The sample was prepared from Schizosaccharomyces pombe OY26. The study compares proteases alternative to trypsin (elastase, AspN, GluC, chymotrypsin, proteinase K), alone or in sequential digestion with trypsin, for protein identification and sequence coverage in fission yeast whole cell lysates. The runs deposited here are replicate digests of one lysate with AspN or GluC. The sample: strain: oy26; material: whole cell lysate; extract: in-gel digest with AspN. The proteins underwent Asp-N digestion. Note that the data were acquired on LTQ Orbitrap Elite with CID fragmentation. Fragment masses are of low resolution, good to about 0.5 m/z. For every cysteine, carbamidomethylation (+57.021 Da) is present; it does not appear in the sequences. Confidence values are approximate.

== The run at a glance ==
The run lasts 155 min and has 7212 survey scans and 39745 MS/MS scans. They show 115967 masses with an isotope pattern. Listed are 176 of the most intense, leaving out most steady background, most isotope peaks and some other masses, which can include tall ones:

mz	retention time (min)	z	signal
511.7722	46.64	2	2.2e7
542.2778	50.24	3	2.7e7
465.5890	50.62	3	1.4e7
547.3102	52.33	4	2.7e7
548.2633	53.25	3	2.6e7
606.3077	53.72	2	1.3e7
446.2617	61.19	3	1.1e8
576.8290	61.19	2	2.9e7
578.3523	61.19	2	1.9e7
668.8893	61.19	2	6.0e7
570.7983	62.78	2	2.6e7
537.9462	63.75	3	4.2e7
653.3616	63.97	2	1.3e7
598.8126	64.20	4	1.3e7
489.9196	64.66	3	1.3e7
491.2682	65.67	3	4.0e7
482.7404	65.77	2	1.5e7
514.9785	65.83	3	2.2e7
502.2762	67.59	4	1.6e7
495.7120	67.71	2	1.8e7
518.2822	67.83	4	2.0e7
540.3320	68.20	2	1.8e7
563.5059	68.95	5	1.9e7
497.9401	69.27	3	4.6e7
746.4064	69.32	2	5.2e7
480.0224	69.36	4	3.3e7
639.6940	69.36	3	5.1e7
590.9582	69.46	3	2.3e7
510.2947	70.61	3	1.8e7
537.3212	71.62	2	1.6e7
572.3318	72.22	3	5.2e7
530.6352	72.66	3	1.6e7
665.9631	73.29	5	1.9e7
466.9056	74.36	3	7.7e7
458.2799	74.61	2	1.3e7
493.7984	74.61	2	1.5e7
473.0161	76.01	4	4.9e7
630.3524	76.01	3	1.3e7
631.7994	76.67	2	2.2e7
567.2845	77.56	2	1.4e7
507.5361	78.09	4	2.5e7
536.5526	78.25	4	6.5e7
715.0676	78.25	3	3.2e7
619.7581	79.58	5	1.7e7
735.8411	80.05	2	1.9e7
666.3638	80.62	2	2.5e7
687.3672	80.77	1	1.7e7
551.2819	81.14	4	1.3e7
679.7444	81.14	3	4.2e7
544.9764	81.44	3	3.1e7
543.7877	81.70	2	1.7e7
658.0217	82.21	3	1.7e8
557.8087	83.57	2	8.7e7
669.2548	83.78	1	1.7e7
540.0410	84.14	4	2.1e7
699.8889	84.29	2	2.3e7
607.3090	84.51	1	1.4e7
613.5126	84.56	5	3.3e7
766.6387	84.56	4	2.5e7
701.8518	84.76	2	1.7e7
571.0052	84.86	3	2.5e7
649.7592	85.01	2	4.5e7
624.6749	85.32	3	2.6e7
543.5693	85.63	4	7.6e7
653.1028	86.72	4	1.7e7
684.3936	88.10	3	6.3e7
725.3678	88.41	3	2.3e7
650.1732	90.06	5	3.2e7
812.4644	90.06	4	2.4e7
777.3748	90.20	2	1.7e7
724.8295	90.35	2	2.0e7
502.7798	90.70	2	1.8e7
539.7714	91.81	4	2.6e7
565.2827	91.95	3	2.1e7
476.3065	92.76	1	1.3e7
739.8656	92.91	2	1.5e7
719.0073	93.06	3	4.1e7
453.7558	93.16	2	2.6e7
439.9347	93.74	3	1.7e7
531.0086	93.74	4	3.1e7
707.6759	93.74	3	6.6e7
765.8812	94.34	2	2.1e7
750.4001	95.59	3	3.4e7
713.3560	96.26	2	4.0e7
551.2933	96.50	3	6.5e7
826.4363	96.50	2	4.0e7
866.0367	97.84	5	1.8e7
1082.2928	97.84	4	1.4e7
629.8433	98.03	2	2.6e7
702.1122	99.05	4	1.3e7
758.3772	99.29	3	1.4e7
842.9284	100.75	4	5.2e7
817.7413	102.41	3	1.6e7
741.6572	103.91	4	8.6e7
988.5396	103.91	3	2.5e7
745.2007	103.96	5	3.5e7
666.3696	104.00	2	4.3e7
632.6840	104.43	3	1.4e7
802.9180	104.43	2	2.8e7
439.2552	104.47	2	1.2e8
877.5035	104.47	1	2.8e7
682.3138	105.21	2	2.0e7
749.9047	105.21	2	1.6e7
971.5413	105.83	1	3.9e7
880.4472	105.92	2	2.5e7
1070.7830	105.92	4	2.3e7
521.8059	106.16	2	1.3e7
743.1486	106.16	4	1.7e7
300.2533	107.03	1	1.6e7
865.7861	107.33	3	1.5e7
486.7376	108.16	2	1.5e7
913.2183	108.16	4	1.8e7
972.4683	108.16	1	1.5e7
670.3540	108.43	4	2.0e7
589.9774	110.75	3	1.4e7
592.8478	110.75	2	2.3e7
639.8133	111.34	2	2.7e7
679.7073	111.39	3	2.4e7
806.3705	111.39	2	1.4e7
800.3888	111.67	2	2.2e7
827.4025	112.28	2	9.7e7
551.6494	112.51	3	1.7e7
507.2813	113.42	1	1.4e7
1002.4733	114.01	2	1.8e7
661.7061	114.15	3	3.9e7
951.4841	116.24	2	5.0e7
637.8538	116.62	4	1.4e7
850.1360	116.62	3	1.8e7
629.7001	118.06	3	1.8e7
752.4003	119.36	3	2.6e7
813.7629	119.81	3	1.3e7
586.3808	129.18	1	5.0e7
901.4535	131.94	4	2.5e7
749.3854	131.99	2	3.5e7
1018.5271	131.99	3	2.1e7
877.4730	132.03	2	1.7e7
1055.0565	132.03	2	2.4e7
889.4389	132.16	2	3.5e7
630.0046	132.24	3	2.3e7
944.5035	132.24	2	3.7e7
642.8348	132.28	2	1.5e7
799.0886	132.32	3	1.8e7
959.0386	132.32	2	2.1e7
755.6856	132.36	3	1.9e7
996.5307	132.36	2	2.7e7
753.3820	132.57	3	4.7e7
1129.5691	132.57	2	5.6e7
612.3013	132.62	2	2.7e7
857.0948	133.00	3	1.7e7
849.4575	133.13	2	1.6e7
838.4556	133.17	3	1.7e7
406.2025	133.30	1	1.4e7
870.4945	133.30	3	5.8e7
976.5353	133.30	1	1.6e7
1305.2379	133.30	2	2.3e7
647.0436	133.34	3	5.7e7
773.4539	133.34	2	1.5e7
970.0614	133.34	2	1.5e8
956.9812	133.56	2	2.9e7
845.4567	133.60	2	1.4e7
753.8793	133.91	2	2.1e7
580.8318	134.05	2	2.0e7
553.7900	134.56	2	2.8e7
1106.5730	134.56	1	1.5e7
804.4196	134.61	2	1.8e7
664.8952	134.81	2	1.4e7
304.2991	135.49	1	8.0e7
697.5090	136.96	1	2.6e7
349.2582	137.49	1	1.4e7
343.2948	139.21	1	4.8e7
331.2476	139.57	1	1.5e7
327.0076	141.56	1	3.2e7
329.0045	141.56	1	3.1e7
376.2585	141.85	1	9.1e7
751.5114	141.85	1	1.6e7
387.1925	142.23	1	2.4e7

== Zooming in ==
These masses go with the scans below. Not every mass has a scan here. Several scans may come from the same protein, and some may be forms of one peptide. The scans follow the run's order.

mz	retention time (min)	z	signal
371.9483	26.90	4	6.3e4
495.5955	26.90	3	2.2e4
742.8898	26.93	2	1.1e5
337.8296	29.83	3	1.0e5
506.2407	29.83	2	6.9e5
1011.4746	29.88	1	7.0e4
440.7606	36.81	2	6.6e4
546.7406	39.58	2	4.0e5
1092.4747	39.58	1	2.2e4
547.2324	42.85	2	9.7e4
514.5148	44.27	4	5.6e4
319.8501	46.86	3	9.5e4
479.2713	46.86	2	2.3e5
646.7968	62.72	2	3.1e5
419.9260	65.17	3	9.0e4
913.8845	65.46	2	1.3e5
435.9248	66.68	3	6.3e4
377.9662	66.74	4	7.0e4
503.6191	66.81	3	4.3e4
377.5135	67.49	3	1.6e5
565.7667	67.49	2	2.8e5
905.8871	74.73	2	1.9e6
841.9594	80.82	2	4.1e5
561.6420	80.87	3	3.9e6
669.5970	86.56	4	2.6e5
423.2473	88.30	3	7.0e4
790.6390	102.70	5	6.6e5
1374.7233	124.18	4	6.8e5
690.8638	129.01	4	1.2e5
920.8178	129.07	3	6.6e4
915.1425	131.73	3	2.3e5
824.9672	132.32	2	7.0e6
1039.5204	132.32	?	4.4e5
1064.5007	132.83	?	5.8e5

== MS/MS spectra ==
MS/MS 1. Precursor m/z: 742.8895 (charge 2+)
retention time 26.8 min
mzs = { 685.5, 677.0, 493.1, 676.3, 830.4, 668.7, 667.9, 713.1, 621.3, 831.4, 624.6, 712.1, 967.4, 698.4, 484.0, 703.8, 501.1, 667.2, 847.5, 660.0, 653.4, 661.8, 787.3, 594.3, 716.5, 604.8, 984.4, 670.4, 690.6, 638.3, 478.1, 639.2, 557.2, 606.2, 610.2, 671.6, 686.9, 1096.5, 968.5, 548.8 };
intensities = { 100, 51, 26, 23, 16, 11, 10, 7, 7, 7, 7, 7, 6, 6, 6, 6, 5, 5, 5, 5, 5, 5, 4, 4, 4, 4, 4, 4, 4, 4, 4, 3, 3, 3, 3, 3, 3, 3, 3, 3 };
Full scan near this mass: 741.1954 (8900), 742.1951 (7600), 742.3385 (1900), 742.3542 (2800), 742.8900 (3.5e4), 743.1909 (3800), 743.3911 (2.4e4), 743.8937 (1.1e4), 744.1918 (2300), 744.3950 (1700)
Peaks accounted for: y8++ (493.1), b4 (501.1), y5 (594.3), a5 (610.2), b5 (638.3), y11-H2O++ (676.3), y11++ (685.5), y7-NH3 (830.4), y7-NH3 isotope (831.4), y7 (847.5), y8-NH3 (967.4), y8-NH3 isotope (968.5), y8 (984.4), y9-NH3 (1096.5)
Best match: DQKEHPRFKRSG
Reliability: confident, 99%

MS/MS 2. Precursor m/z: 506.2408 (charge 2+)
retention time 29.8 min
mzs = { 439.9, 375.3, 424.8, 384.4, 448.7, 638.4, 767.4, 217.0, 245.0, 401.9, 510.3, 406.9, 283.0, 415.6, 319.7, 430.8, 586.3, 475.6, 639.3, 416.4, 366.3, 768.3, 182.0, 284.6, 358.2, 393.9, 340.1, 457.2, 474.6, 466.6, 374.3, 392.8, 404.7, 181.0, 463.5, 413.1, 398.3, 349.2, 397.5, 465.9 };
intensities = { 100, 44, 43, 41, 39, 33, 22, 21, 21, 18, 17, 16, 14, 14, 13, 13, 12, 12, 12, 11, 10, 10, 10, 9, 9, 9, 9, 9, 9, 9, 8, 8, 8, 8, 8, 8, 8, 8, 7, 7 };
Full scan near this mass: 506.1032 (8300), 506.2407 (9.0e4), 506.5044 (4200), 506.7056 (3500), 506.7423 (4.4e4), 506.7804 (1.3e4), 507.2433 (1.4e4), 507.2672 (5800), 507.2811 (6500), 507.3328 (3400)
Peaks accounted for: y1 (182.0), a2 (217.0), b2 (245.0), y2 (283.0), y5++ (319.7), y6-H2O++ (375.3), y6++ (384.4), y7-H2O++ (439.9), y7++ (448.7), y4 (510.3), y5 (638.4), y5 isotope (639.3), y6 (767.4), y6 isotope (768.3)
Best match: DEEKRATY
Reliability: confident, 99%

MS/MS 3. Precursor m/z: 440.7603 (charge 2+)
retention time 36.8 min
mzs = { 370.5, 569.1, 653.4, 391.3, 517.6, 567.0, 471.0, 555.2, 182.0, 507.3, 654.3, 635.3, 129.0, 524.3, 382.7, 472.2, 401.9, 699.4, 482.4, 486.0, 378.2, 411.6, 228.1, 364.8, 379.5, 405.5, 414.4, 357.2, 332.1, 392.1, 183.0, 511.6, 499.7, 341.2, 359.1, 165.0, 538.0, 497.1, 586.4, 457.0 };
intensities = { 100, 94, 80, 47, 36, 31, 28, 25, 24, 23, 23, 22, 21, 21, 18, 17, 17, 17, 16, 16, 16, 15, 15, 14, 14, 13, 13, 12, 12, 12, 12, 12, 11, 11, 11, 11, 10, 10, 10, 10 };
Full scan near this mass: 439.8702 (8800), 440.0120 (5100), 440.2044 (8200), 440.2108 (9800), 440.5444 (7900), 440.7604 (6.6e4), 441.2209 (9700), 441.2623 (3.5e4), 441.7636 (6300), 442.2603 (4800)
Peaks accounted for: y1 (182.0), b2 (228.1), b3 (357.2), y6++ (391.3), y4-NH3 (507.3), y4 (524.3), b5 (586.4), y5-H2O (635.3), y5 (653.4), y5 isotope (654.3), b6 (699.4)
Best match: VKETKLY
Reliability: confident, 99%

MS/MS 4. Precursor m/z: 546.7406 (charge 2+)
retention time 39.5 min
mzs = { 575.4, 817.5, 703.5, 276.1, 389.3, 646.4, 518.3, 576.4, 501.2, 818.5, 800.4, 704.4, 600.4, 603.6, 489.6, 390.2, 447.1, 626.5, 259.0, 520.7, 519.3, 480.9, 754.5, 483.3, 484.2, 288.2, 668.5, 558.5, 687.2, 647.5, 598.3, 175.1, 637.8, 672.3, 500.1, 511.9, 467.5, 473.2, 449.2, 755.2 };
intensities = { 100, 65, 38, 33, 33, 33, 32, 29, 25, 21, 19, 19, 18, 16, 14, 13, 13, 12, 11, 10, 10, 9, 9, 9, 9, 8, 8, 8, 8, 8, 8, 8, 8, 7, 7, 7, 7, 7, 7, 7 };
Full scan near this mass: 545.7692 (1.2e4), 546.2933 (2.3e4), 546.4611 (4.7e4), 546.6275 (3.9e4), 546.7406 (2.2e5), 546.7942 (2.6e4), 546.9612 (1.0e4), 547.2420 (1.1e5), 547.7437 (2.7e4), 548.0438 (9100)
Peaks accounted for: y1 (175.1), b2 (276.1), y2 (288.2), y3 (389.3), b4 (447.1), b5-H2O (500.1), b5-NH3 (501.2), b5 or y4 (518.3), y5 (575.4), y5 isotope (576.4), y6 (646.4), y6 isotope (647.5), b7-NH3 (687.2), y7 (703.5), y7 isotope (704.4), y8-NH3 (800.4), y8 (817.5), y8 isotope (818.5)
Best match: DCNGAGETIR
Reliability: confident, 99%

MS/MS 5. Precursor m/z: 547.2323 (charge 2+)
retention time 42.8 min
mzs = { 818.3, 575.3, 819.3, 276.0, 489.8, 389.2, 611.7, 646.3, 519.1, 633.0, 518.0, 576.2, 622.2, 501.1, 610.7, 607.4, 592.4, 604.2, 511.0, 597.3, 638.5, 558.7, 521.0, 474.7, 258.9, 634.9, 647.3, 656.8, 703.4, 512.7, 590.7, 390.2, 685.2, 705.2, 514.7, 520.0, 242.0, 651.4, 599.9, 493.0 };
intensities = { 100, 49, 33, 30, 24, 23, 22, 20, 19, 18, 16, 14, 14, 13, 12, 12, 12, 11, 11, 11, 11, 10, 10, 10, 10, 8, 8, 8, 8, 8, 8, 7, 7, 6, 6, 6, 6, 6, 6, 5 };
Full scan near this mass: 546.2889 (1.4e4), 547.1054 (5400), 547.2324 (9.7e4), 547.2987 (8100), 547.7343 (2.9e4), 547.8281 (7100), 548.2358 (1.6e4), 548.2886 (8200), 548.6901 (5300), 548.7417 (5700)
Relative to scan 4, this peptide measures about 0.98 Da heavier. Shared peaks include scan 4's b2, y3, y5, y6 and y7.
Peaks accounted for: b2 (276.0), y3 (389.2), y3 isotope (390.2), y9++ (489.8), b5-H2O or y4-NH3 (501.1), b5 (519.1), b5 isotope (520.0), y5 (575.3), y5 isotope (576.2), y6 (646.3), y6 isotope (647.3), y7-H2O (685.2), y7 (703.4), b7 (705.2), y8 (818.3), y8 isotope (819.3)
Best match: DCN[Deamidated]GAGETIR
Reliability: confident, 98%

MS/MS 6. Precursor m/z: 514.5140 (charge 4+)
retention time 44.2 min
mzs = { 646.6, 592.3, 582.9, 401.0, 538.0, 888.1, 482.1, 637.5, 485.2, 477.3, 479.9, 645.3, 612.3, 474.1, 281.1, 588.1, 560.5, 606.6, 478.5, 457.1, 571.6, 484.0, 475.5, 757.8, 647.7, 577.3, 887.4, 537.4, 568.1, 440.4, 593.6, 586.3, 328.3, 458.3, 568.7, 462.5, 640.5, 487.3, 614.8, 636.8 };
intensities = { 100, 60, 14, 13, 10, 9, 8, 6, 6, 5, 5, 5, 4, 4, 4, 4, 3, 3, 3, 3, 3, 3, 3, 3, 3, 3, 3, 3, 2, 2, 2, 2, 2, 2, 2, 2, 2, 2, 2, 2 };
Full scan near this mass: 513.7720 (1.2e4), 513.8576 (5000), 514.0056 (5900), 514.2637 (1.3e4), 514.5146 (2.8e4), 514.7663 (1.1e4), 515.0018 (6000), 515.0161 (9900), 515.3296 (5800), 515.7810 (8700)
Peaks accounted for: no assignments
Best match: no peptide assigned

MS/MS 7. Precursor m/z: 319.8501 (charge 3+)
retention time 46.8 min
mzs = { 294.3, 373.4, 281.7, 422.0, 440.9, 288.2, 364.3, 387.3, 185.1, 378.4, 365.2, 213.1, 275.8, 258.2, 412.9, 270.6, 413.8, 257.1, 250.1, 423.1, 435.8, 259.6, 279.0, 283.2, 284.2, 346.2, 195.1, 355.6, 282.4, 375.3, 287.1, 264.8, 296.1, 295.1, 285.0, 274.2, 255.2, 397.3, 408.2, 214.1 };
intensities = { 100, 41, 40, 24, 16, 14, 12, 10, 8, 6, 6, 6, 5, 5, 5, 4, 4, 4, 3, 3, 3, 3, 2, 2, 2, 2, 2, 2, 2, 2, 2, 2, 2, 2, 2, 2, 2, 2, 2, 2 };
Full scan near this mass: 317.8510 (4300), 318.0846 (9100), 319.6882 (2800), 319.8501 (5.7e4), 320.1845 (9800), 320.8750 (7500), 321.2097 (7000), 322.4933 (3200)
Peaks accounted for: y7+++ (281.7), y2 (288.2), y6-H2O++ (364.3), y6++ (373.4), y3 (387.3), y7++ (422.0)
Best match: DPTEKVRI
Reliability: confident, 99%

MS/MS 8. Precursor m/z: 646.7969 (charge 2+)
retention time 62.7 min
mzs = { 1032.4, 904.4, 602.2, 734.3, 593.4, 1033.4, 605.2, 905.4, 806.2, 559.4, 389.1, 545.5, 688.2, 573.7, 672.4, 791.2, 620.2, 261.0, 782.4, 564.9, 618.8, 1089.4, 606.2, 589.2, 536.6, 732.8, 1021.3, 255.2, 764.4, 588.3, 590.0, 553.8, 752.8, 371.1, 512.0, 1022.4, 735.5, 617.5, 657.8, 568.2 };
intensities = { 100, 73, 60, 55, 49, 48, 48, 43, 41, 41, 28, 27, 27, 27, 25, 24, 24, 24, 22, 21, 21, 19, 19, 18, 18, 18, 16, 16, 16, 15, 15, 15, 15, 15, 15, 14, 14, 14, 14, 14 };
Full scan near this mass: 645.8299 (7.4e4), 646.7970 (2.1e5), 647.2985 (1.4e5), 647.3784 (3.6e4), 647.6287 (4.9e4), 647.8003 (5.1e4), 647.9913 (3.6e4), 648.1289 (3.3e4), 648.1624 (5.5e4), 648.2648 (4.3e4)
Peaks accounted for: y4 (261.0), y5-H2O (371.1), y5 (389.1), y7 (559.4), b11++ (573.7), b5-NH3 (588.3), y12++ (589.2), b12++ (602.2), b5 (605.2), b5 isotope (606.2), y8 (688.2), b6 (734.3), b6 isotope (735.5), b7 (791.2), b8 (904.4), b8 isotope (905.4), y11 (1021.3), b9 (1032.4), b9 isotope (1033.4), b10 (1089.4)
Best match: DRFGEEGLQGGGA
Reliability: confident, 99%

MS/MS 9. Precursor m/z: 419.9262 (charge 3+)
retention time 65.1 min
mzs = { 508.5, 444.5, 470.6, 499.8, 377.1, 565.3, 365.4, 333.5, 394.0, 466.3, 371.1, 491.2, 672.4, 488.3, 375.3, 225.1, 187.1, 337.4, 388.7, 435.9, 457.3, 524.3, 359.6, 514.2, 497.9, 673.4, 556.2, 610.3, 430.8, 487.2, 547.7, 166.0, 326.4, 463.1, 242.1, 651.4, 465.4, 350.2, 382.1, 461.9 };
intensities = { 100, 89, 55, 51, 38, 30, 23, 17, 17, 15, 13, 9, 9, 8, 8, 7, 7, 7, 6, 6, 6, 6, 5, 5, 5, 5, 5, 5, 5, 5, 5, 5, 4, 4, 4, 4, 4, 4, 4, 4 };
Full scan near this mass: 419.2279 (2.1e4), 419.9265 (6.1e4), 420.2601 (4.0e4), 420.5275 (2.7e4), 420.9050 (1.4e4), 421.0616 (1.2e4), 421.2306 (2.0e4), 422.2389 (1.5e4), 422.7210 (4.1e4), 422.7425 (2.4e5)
Peaks accounted for: y8-H2O+++ (333.5), y5++ (337.4), b3 (371.1), y9+++ (377.1), y6++ (394.0), y7++ or y3 (444.5), y8++ (508.5), y9++ (565.3)
Best match: [Acetyl]-SLQTLTKRIR
Reliability: confident, 99%

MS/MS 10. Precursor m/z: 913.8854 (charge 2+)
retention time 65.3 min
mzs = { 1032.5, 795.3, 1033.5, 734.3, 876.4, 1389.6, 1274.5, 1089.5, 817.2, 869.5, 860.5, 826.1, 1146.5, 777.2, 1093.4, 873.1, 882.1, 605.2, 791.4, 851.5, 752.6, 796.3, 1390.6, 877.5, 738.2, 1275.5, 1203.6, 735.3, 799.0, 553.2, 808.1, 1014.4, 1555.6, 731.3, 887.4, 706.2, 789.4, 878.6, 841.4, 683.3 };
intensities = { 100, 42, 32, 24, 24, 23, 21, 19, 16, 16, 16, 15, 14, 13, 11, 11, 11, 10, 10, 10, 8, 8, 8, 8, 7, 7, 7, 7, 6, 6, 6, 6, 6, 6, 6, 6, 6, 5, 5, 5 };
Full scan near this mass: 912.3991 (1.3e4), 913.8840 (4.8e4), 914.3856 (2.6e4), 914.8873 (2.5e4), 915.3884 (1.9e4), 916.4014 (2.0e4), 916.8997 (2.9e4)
Relative to scan 8, the neutral mass is about 534.18 Da heavier. The peaks in common include that scan's b5, b6, b7, b9 and b10. Shifted by that mass, divided by the ion's charge: that scan's b12++ to 869.5 (b18++ here), y4 to 795.3 (y10 here), y7 to 1093.4 (y13 here), y11 to 1555.6 (y17 here).
Peaks accounted for: y6 (553.2), b5 (605.2), a6 (706.2), b6 (734.3), b6 isotope (735.3), y9 (738.2), b16++ (752.6), y10-H2O (777.2), b7 (791.4), y10 (795.3), y10 isotope (796.3), b17++ (826.1), b18-H2O++ (860.5), b18++ (869.5), a8 (876.4), b8-NH3 (887.4), b9-H2O (1014.4), b9 (1032.5), b9 isotope (1033.5), b10 (1089.5), y13 (1093.4), b11 (1146.5), b12 (1203.6), b13 (1274.5), b13 isotope (1275.5), b14 (1389.6), y17 (1555.6)
Best match: DRFGEEGLQGGGADGGM[Oxidation]SA
Reliability: confident, 99%

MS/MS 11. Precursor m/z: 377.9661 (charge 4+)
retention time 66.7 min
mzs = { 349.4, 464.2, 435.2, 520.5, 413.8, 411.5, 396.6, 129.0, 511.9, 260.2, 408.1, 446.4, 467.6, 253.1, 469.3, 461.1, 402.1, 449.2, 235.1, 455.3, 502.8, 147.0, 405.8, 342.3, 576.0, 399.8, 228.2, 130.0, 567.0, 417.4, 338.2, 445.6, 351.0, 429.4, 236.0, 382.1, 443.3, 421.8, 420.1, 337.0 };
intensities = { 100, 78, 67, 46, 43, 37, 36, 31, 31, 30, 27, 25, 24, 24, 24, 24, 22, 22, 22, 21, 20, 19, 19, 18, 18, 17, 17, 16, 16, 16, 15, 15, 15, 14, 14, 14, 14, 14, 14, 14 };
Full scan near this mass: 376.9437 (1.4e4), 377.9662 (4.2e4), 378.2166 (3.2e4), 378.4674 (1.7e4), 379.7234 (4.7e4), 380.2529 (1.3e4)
Peaks accounted for: y1-H2O (129.0), y1 (147.0), b2-H2O (235.1), b2 (253.1), y2 (260.2), y3-NH3 (342.3), b3 (382.1), y7++ (443.3), b8++ (511.9), b9++ (576.0)
Best match: DHELERLEKVLK
Reliability: confident, 99%

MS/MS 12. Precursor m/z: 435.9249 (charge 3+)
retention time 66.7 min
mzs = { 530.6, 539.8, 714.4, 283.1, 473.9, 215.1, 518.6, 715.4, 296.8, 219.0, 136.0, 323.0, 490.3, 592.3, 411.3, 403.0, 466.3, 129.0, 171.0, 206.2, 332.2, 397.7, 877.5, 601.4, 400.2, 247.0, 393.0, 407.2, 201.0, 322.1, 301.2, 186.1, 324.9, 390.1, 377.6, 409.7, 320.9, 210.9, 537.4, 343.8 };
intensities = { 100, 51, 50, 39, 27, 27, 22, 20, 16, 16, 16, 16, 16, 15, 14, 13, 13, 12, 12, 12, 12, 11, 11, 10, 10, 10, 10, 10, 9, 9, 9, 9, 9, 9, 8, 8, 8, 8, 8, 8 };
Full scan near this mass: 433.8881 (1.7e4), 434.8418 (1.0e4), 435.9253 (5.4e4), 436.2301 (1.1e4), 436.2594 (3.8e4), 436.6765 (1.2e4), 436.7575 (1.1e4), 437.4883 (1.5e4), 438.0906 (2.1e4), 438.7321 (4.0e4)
Peaks accounted for: imm Y (136.0), y4++ (215.1), a2 (219.0), b2 (247.0), y5++ (296.8), b5++ (301.2), y3 (332.2), y10+++ (397.7), y7++ (409.7), y4-H2O (411.3), y8++ (473.9), y9++ (530.6), y5 (592.3), b5 (601.4), b6 (714.4), b6 isotope (715.4), b7 (877.5)
Best match: DMIKLIYPGKK
Reliability: confident, 99%

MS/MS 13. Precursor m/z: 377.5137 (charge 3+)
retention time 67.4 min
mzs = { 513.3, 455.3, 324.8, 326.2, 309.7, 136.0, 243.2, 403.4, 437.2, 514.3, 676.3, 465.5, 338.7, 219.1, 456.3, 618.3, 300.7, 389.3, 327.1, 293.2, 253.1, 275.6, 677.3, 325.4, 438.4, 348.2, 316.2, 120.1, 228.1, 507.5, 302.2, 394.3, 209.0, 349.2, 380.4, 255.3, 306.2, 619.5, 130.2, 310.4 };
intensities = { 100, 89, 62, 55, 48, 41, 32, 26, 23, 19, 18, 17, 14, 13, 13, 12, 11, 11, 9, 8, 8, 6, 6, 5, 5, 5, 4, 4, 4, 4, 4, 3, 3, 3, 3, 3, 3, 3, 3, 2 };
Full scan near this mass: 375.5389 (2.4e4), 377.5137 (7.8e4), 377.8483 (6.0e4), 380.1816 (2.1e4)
Peaks accounted for: imm F (120.1), imm Y (136.0), y4-H2O++ (219.1), y4++ (228.1), b2 (253.1), y2 (255.3), y5-H2O++ (300.7), y5++ (309.7), y3 (326.2), b5++ or b8+++ (338.7), b3-H2O (348.2), b6-H2O++ (394.3), b6++ (403.4), y4-H2O (437.2), y4-H2O isotope (438.4), y4 (455.3), y4 isotope (456.3), b4 (513.3), b4 isotope (514.3), y5 (618.3), y5 isotope (619.5), b5 (676.3), b5 isotope (677.3)
Best match: DHLFYEAHV
Reliability: confident, 99%

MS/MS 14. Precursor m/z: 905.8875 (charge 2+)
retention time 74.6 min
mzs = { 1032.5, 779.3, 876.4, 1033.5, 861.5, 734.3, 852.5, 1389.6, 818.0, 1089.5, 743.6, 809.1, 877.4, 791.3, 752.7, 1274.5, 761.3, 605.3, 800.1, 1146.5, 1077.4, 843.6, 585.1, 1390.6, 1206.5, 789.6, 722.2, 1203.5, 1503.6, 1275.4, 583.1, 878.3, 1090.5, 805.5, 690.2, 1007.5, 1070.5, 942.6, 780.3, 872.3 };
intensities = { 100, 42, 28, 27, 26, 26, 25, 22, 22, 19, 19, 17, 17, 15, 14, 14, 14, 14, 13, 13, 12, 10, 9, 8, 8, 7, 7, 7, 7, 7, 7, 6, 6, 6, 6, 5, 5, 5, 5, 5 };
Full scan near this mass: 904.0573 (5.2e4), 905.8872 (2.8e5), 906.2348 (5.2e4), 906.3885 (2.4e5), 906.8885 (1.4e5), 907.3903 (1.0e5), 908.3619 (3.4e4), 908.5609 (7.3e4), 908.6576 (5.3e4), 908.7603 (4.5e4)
Against scan 10, this peptide measures about 16.00 Da lighter. Shared peaks include that scan's b6, b7, b9, b10, b11, b12, b13 and b14. Shifted by that mass, divided by the ion's charge: that scan's b17++ to 818.0, b18++ to 861.5, y9 to 722.2, y10 to 779.3, y13 to 1077.4.
Peaks accounted for: b5 (605.3), y9 (722.2), b6 (734.3), y10 (779.3), y10 isotope (780.3), b7 (791.3), b17++ (818.0), b18++ (861.5), a8 (876.4), b9 (1032.5), b9 isotope (1033.5), y13 (1077.4), b10 (1089.5), b10 isotope (1090.5), b11 (1146.5), b12 (1203.5), y14 (1206.5), b13 (1274.5), b13 isotope (1275.4), b14 (1389.6), b14 isotope (1390.6), b16 (1503.6)
Best match: DRFGEEGLQGGGADGGMSA
Reliability: confident, 99%

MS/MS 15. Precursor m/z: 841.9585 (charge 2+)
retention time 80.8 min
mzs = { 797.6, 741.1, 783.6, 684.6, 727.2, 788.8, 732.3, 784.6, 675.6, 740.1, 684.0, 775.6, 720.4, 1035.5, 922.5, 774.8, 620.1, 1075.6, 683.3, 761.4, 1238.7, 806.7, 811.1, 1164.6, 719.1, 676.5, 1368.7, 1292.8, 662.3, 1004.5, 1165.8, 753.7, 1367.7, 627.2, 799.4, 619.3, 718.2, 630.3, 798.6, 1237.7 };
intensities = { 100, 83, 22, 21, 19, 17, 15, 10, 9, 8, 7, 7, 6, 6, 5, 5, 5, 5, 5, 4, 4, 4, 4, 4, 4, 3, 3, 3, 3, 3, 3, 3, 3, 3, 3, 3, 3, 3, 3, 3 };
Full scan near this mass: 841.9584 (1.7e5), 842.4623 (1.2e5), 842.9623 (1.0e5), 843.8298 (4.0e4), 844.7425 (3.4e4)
Peaks accounted for: b5-H2O (630.3), y6-NH3 (662.3), b11++ (684.6), y12++ (720.4), b12-NH3++ or b12-H2O++ (732.3), b12++ (741.1), b6 (761.4), b13++ (797.6), y8 (922.5), b8 (1004.5), y9 (1035.5), b9 (1075.6), y10 (1164.6), y10 isotope (1165.8), b10 (1238.7), y11 (1292.8), b11 (1367.7)
Best match: DKFKEISRAYEILA
Reliability: confident, 99%

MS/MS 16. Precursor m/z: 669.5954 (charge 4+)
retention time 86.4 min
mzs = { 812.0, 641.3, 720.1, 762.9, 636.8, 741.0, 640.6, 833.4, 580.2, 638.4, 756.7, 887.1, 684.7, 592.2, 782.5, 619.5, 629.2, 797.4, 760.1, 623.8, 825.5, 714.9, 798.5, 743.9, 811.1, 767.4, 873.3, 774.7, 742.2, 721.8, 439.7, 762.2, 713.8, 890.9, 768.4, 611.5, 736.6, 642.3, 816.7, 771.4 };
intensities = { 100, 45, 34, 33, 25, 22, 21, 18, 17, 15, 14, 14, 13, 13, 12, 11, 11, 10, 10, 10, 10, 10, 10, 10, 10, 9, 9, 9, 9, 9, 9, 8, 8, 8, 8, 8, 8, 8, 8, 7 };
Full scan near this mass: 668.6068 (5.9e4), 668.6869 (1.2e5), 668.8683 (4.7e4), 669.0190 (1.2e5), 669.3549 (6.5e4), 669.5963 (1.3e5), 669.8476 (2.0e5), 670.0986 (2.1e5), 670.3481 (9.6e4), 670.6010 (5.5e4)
Relative to scan 15, the neutral mass is about 992.45 Da heavier. The peaks in common include that scan's b11++, b12++ and b13++.
Peaks accounted for: y5 (638.4), b11++ (684.7), b12++ (741.0), y6 (767.4), b13++ (797.4)
Best match: DKFKEISRAYEILADEEKRATY
Reliability: confident, 99%

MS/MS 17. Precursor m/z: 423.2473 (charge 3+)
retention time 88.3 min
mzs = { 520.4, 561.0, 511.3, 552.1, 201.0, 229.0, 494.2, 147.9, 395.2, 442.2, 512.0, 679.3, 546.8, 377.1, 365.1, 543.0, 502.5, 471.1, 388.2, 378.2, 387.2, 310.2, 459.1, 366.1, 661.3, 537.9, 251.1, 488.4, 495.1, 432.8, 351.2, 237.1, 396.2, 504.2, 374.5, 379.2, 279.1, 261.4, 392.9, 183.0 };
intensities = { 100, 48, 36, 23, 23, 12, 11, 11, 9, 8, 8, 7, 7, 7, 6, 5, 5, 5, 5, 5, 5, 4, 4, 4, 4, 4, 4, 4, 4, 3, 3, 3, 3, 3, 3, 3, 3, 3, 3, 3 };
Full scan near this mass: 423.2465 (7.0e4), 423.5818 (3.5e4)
Peaks accounted for: y1 (147.9), a2 (201.0), b2 (229.0), b3-H2O (310.2), b7-H2O++ (395.2), b9++ (504.2), y9-H2O++ (511.3), y9++ (520.4), b10++ (561.0), b6 (679.3)
Best match: DLVHTIKVTLE
Reliability: confident, 99%

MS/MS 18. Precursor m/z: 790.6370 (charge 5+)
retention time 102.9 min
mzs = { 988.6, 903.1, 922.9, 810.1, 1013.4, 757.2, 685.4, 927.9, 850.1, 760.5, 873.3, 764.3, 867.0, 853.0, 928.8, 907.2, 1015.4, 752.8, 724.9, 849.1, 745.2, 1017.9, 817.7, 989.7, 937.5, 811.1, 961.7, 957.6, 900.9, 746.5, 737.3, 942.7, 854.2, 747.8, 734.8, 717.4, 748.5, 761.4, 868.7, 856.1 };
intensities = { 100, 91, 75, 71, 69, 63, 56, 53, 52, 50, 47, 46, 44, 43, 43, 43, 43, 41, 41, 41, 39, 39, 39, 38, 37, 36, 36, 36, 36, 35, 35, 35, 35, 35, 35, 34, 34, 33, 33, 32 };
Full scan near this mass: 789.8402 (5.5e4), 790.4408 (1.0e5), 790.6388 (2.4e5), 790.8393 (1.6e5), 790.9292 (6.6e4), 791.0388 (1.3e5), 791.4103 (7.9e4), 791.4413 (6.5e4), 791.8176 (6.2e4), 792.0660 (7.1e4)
Peaks accounted for: no assignments
Best match: unknown

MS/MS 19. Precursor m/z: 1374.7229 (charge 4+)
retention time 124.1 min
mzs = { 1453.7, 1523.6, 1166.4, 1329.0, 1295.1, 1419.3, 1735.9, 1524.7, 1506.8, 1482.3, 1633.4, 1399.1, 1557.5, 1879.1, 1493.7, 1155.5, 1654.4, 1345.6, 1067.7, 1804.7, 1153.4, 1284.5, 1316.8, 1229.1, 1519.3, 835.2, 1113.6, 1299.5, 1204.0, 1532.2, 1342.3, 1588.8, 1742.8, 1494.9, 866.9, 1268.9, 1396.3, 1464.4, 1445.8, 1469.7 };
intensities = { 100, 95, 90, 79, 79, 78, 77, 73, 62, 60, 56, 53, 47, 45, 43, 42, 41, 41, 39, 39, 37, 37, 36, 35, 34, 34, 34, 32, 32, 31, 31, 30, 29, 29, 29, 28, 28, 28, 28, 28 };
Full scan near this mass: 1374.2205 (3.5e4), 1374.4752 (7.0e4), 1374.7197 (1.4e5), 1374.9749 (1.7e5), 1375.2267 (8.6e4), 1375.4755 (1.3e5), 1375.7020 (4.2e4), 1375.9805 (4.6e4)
Peaks accounted for: no assignments
Best match: unassigned

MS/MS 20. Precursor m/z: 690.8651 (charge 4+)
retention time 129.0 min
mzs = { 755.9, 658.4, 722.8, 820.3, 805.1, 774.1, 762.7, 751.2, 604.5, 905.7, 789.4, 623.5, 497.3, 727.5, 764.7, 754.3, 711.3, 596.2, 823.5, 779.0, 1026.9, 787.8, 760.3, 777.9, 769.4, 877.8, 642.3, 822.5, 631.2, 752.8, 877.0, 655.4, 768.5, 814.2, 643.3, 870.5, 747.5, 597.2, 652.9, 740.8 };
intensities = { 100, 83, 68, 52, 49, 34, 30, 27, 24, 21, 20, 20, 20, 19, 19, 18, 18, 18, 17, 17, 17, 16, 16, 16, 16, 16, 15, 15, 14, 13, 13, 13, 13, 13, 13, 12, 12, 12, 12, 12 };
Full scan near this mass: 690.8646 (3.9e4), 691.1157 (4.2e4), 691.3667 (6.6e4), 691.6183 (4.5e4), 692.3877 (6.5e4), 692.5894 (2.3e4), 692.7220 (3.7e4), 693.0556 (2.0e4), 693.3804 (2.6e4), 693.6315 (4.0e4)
Peaks accounted for: y4 (497.3), y5 (596.2), y19+++ (652.9), b12++ (727.5), b13++ (777.9), b6 (805.1), b16++ (905.7)
Best match: DHLFYEAHVDLLTALAGGQIVVEHL
Reliability: probable, 90%

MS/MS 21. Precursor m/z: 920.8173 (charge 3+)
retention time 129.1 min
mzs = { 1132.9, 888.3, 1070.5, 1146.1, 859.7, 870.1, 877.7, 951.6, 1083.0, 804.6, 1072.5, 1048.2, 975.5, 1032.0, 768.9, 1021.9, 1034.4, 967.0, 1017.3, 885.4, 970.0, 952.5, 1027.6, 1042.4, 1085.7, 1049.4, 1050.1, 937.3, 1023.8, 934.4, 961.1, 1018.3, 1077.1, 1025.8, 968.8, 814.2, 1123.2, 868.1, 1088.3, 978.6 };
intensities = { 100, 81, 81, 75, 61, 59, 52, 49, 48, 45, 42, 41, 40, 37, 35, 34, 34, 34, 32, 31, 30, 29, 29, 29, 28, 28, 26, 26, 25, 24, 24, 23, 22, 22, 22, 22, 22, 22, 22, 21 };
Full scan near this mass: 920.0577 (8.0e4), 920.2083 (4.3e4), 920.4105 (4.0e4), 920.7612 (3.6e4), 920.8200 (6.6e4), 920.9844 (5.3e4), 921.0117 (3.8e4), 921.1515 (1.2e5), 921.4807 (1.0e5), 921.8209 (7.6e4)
Peaks accounted for: b15++ (870.1), y9 (951.6), y9 isotope (952.5), y19++ (978.6), b20++ (1083.0), b21++ (1132.9)
Best match: DHLFYEAHVDLLTALAGGQIVVEHL
Reliability: probable, 85%

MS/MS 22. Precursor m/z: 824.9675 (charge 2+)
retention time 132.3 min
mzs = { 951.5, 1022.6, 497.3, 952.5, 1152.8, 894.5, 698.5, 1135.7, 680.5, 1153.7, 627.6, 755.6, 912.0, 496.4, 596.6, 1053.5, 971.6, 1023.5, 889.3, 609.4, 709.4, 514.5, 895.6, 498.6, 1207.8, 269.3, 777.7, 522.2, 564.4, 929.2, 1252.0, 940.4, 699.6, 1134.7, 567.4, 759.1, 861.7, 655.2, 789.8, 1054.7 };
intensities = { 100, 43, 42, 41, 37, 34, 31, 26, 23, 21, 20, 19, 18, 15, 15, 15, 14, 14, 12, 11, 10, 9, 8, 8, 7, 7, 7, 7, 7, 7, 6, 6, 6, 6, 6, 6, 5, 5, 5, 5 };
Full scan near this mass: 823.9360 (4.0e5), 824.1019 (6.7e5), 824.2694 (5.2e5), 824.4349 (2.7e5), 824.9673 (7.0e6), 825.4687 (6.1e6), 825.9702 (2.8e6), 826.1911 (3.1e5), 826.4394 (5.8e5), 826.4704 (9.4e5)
Peaks accounted for: y2 (269.3), b5-H2O (496.4), y4 (497.3), b5 (514.5), y5 (596.6), b6-H2O (609.4), b6 (627.6), b7-H2O (680.5), b7 (698.5), b7 isotope (699.6), y6 (709.4), b8 (755.6), y8 (894.5), y8 isotope (895.6), b10 (940.4), y9 (951.5), y9 isotope (952.5), y10 (1022.6), y10 isotope (1023.5), b11 (1053.5), b11 isotope (1054.7), b12-H2O (1134.7), y11 (1135.7), b12 (1152.8), b12 isotope (1153.7)
Best match: DLLTALAGGQIVVEHL
Reliability: confident, 99%

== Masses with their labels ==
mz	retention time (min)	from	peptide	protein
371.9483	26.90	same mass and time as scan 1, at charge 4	DQKEHPRFKRSG	mas5
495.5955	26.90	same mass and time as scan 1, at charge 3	DQKEHPRFKRSG	mas5
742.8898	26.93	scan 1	DQKEHPRFKRSG	mas5
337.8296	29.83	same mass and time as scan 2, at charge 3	DEEKRATY	mas5
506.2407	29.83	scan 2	DEEKRATY	mas5
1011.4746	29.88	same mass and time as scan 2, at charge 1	DEEKRATY	mas5
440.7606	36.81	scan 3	VKETKLY	mas5
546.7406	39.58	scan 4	DCNGAGETIR	mas5
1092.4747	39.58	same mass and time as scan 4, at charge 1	DCNGAGETIR	mas5
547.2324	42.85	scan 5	DCN[Deamidated]GAGETIR	mas5
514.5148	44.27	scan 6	unknown	-
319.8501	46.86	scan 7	DPTEKVRI	mas5
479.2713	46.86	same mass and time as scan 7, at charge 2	DPTEKVRI	mas5
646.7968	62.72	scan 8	DRFGEEGLQGGGA	mas5
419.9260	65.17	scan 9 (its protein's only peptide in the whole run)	[Acetyl]-SLQTLTKRIR	urb2 (rests on one peptide)
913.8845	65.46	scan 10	DRFGEEGLQGGGADGGM[Oxidation]SA	mas5
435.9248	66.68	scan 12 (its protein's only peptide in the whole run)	DMIKLIYPGKK	arh1 (rests on one peptide)
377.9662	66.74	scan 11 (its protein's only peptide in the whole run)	DHELERLEKVLK	fcp1 (rests on one peptide)
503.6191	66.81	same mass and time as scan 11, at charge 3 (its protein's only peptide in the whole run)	DHELERLEKVLK	fcp1 (rests on one peptide)
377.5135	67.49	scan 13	DHLFYEAHV	mas5
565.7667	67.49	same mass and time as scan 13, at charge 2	DHLFYEAHV	mas5
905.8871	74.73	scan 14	DRFGEEGLQGGGADGGMSA	mas5
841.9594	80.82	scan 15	DKFKEISRAYEILA	mas5
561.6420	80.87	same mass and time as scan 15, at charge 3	DKFKEISRAYEILA	mas5
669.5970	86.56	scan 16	DKFKEISRAYEILADEEKRATY	mas5
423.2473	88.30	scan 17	DLVHTIKVTLE	mas5
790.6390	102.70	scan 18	unknown	-
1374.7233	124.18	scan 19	unknown	-
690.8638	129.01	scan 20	DHLFYEAHVDLLTALAGGQIVVEHL	mas5
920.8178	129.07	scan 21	DHLFYEAHVDLLTALAGGQIVVEHL	mas5
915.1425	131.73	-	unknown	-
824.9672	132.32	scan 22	DLLTALAGGQIVVEHL	mas5
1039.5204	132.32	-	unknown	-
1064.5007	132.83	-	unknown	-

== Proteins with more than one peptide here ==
- Scans 1, 2, 3, 4, 5, 7, 8, 10, 13, 14, 15, 16, 17, 20, 21 and 22: 13 peptides of Mitochondrial protein import protein mas5 (mas5, O74752). These scans cover residues 2-8, 43-83, 109-119, 181-190, 246-282 and 370-377 of its 407 residues.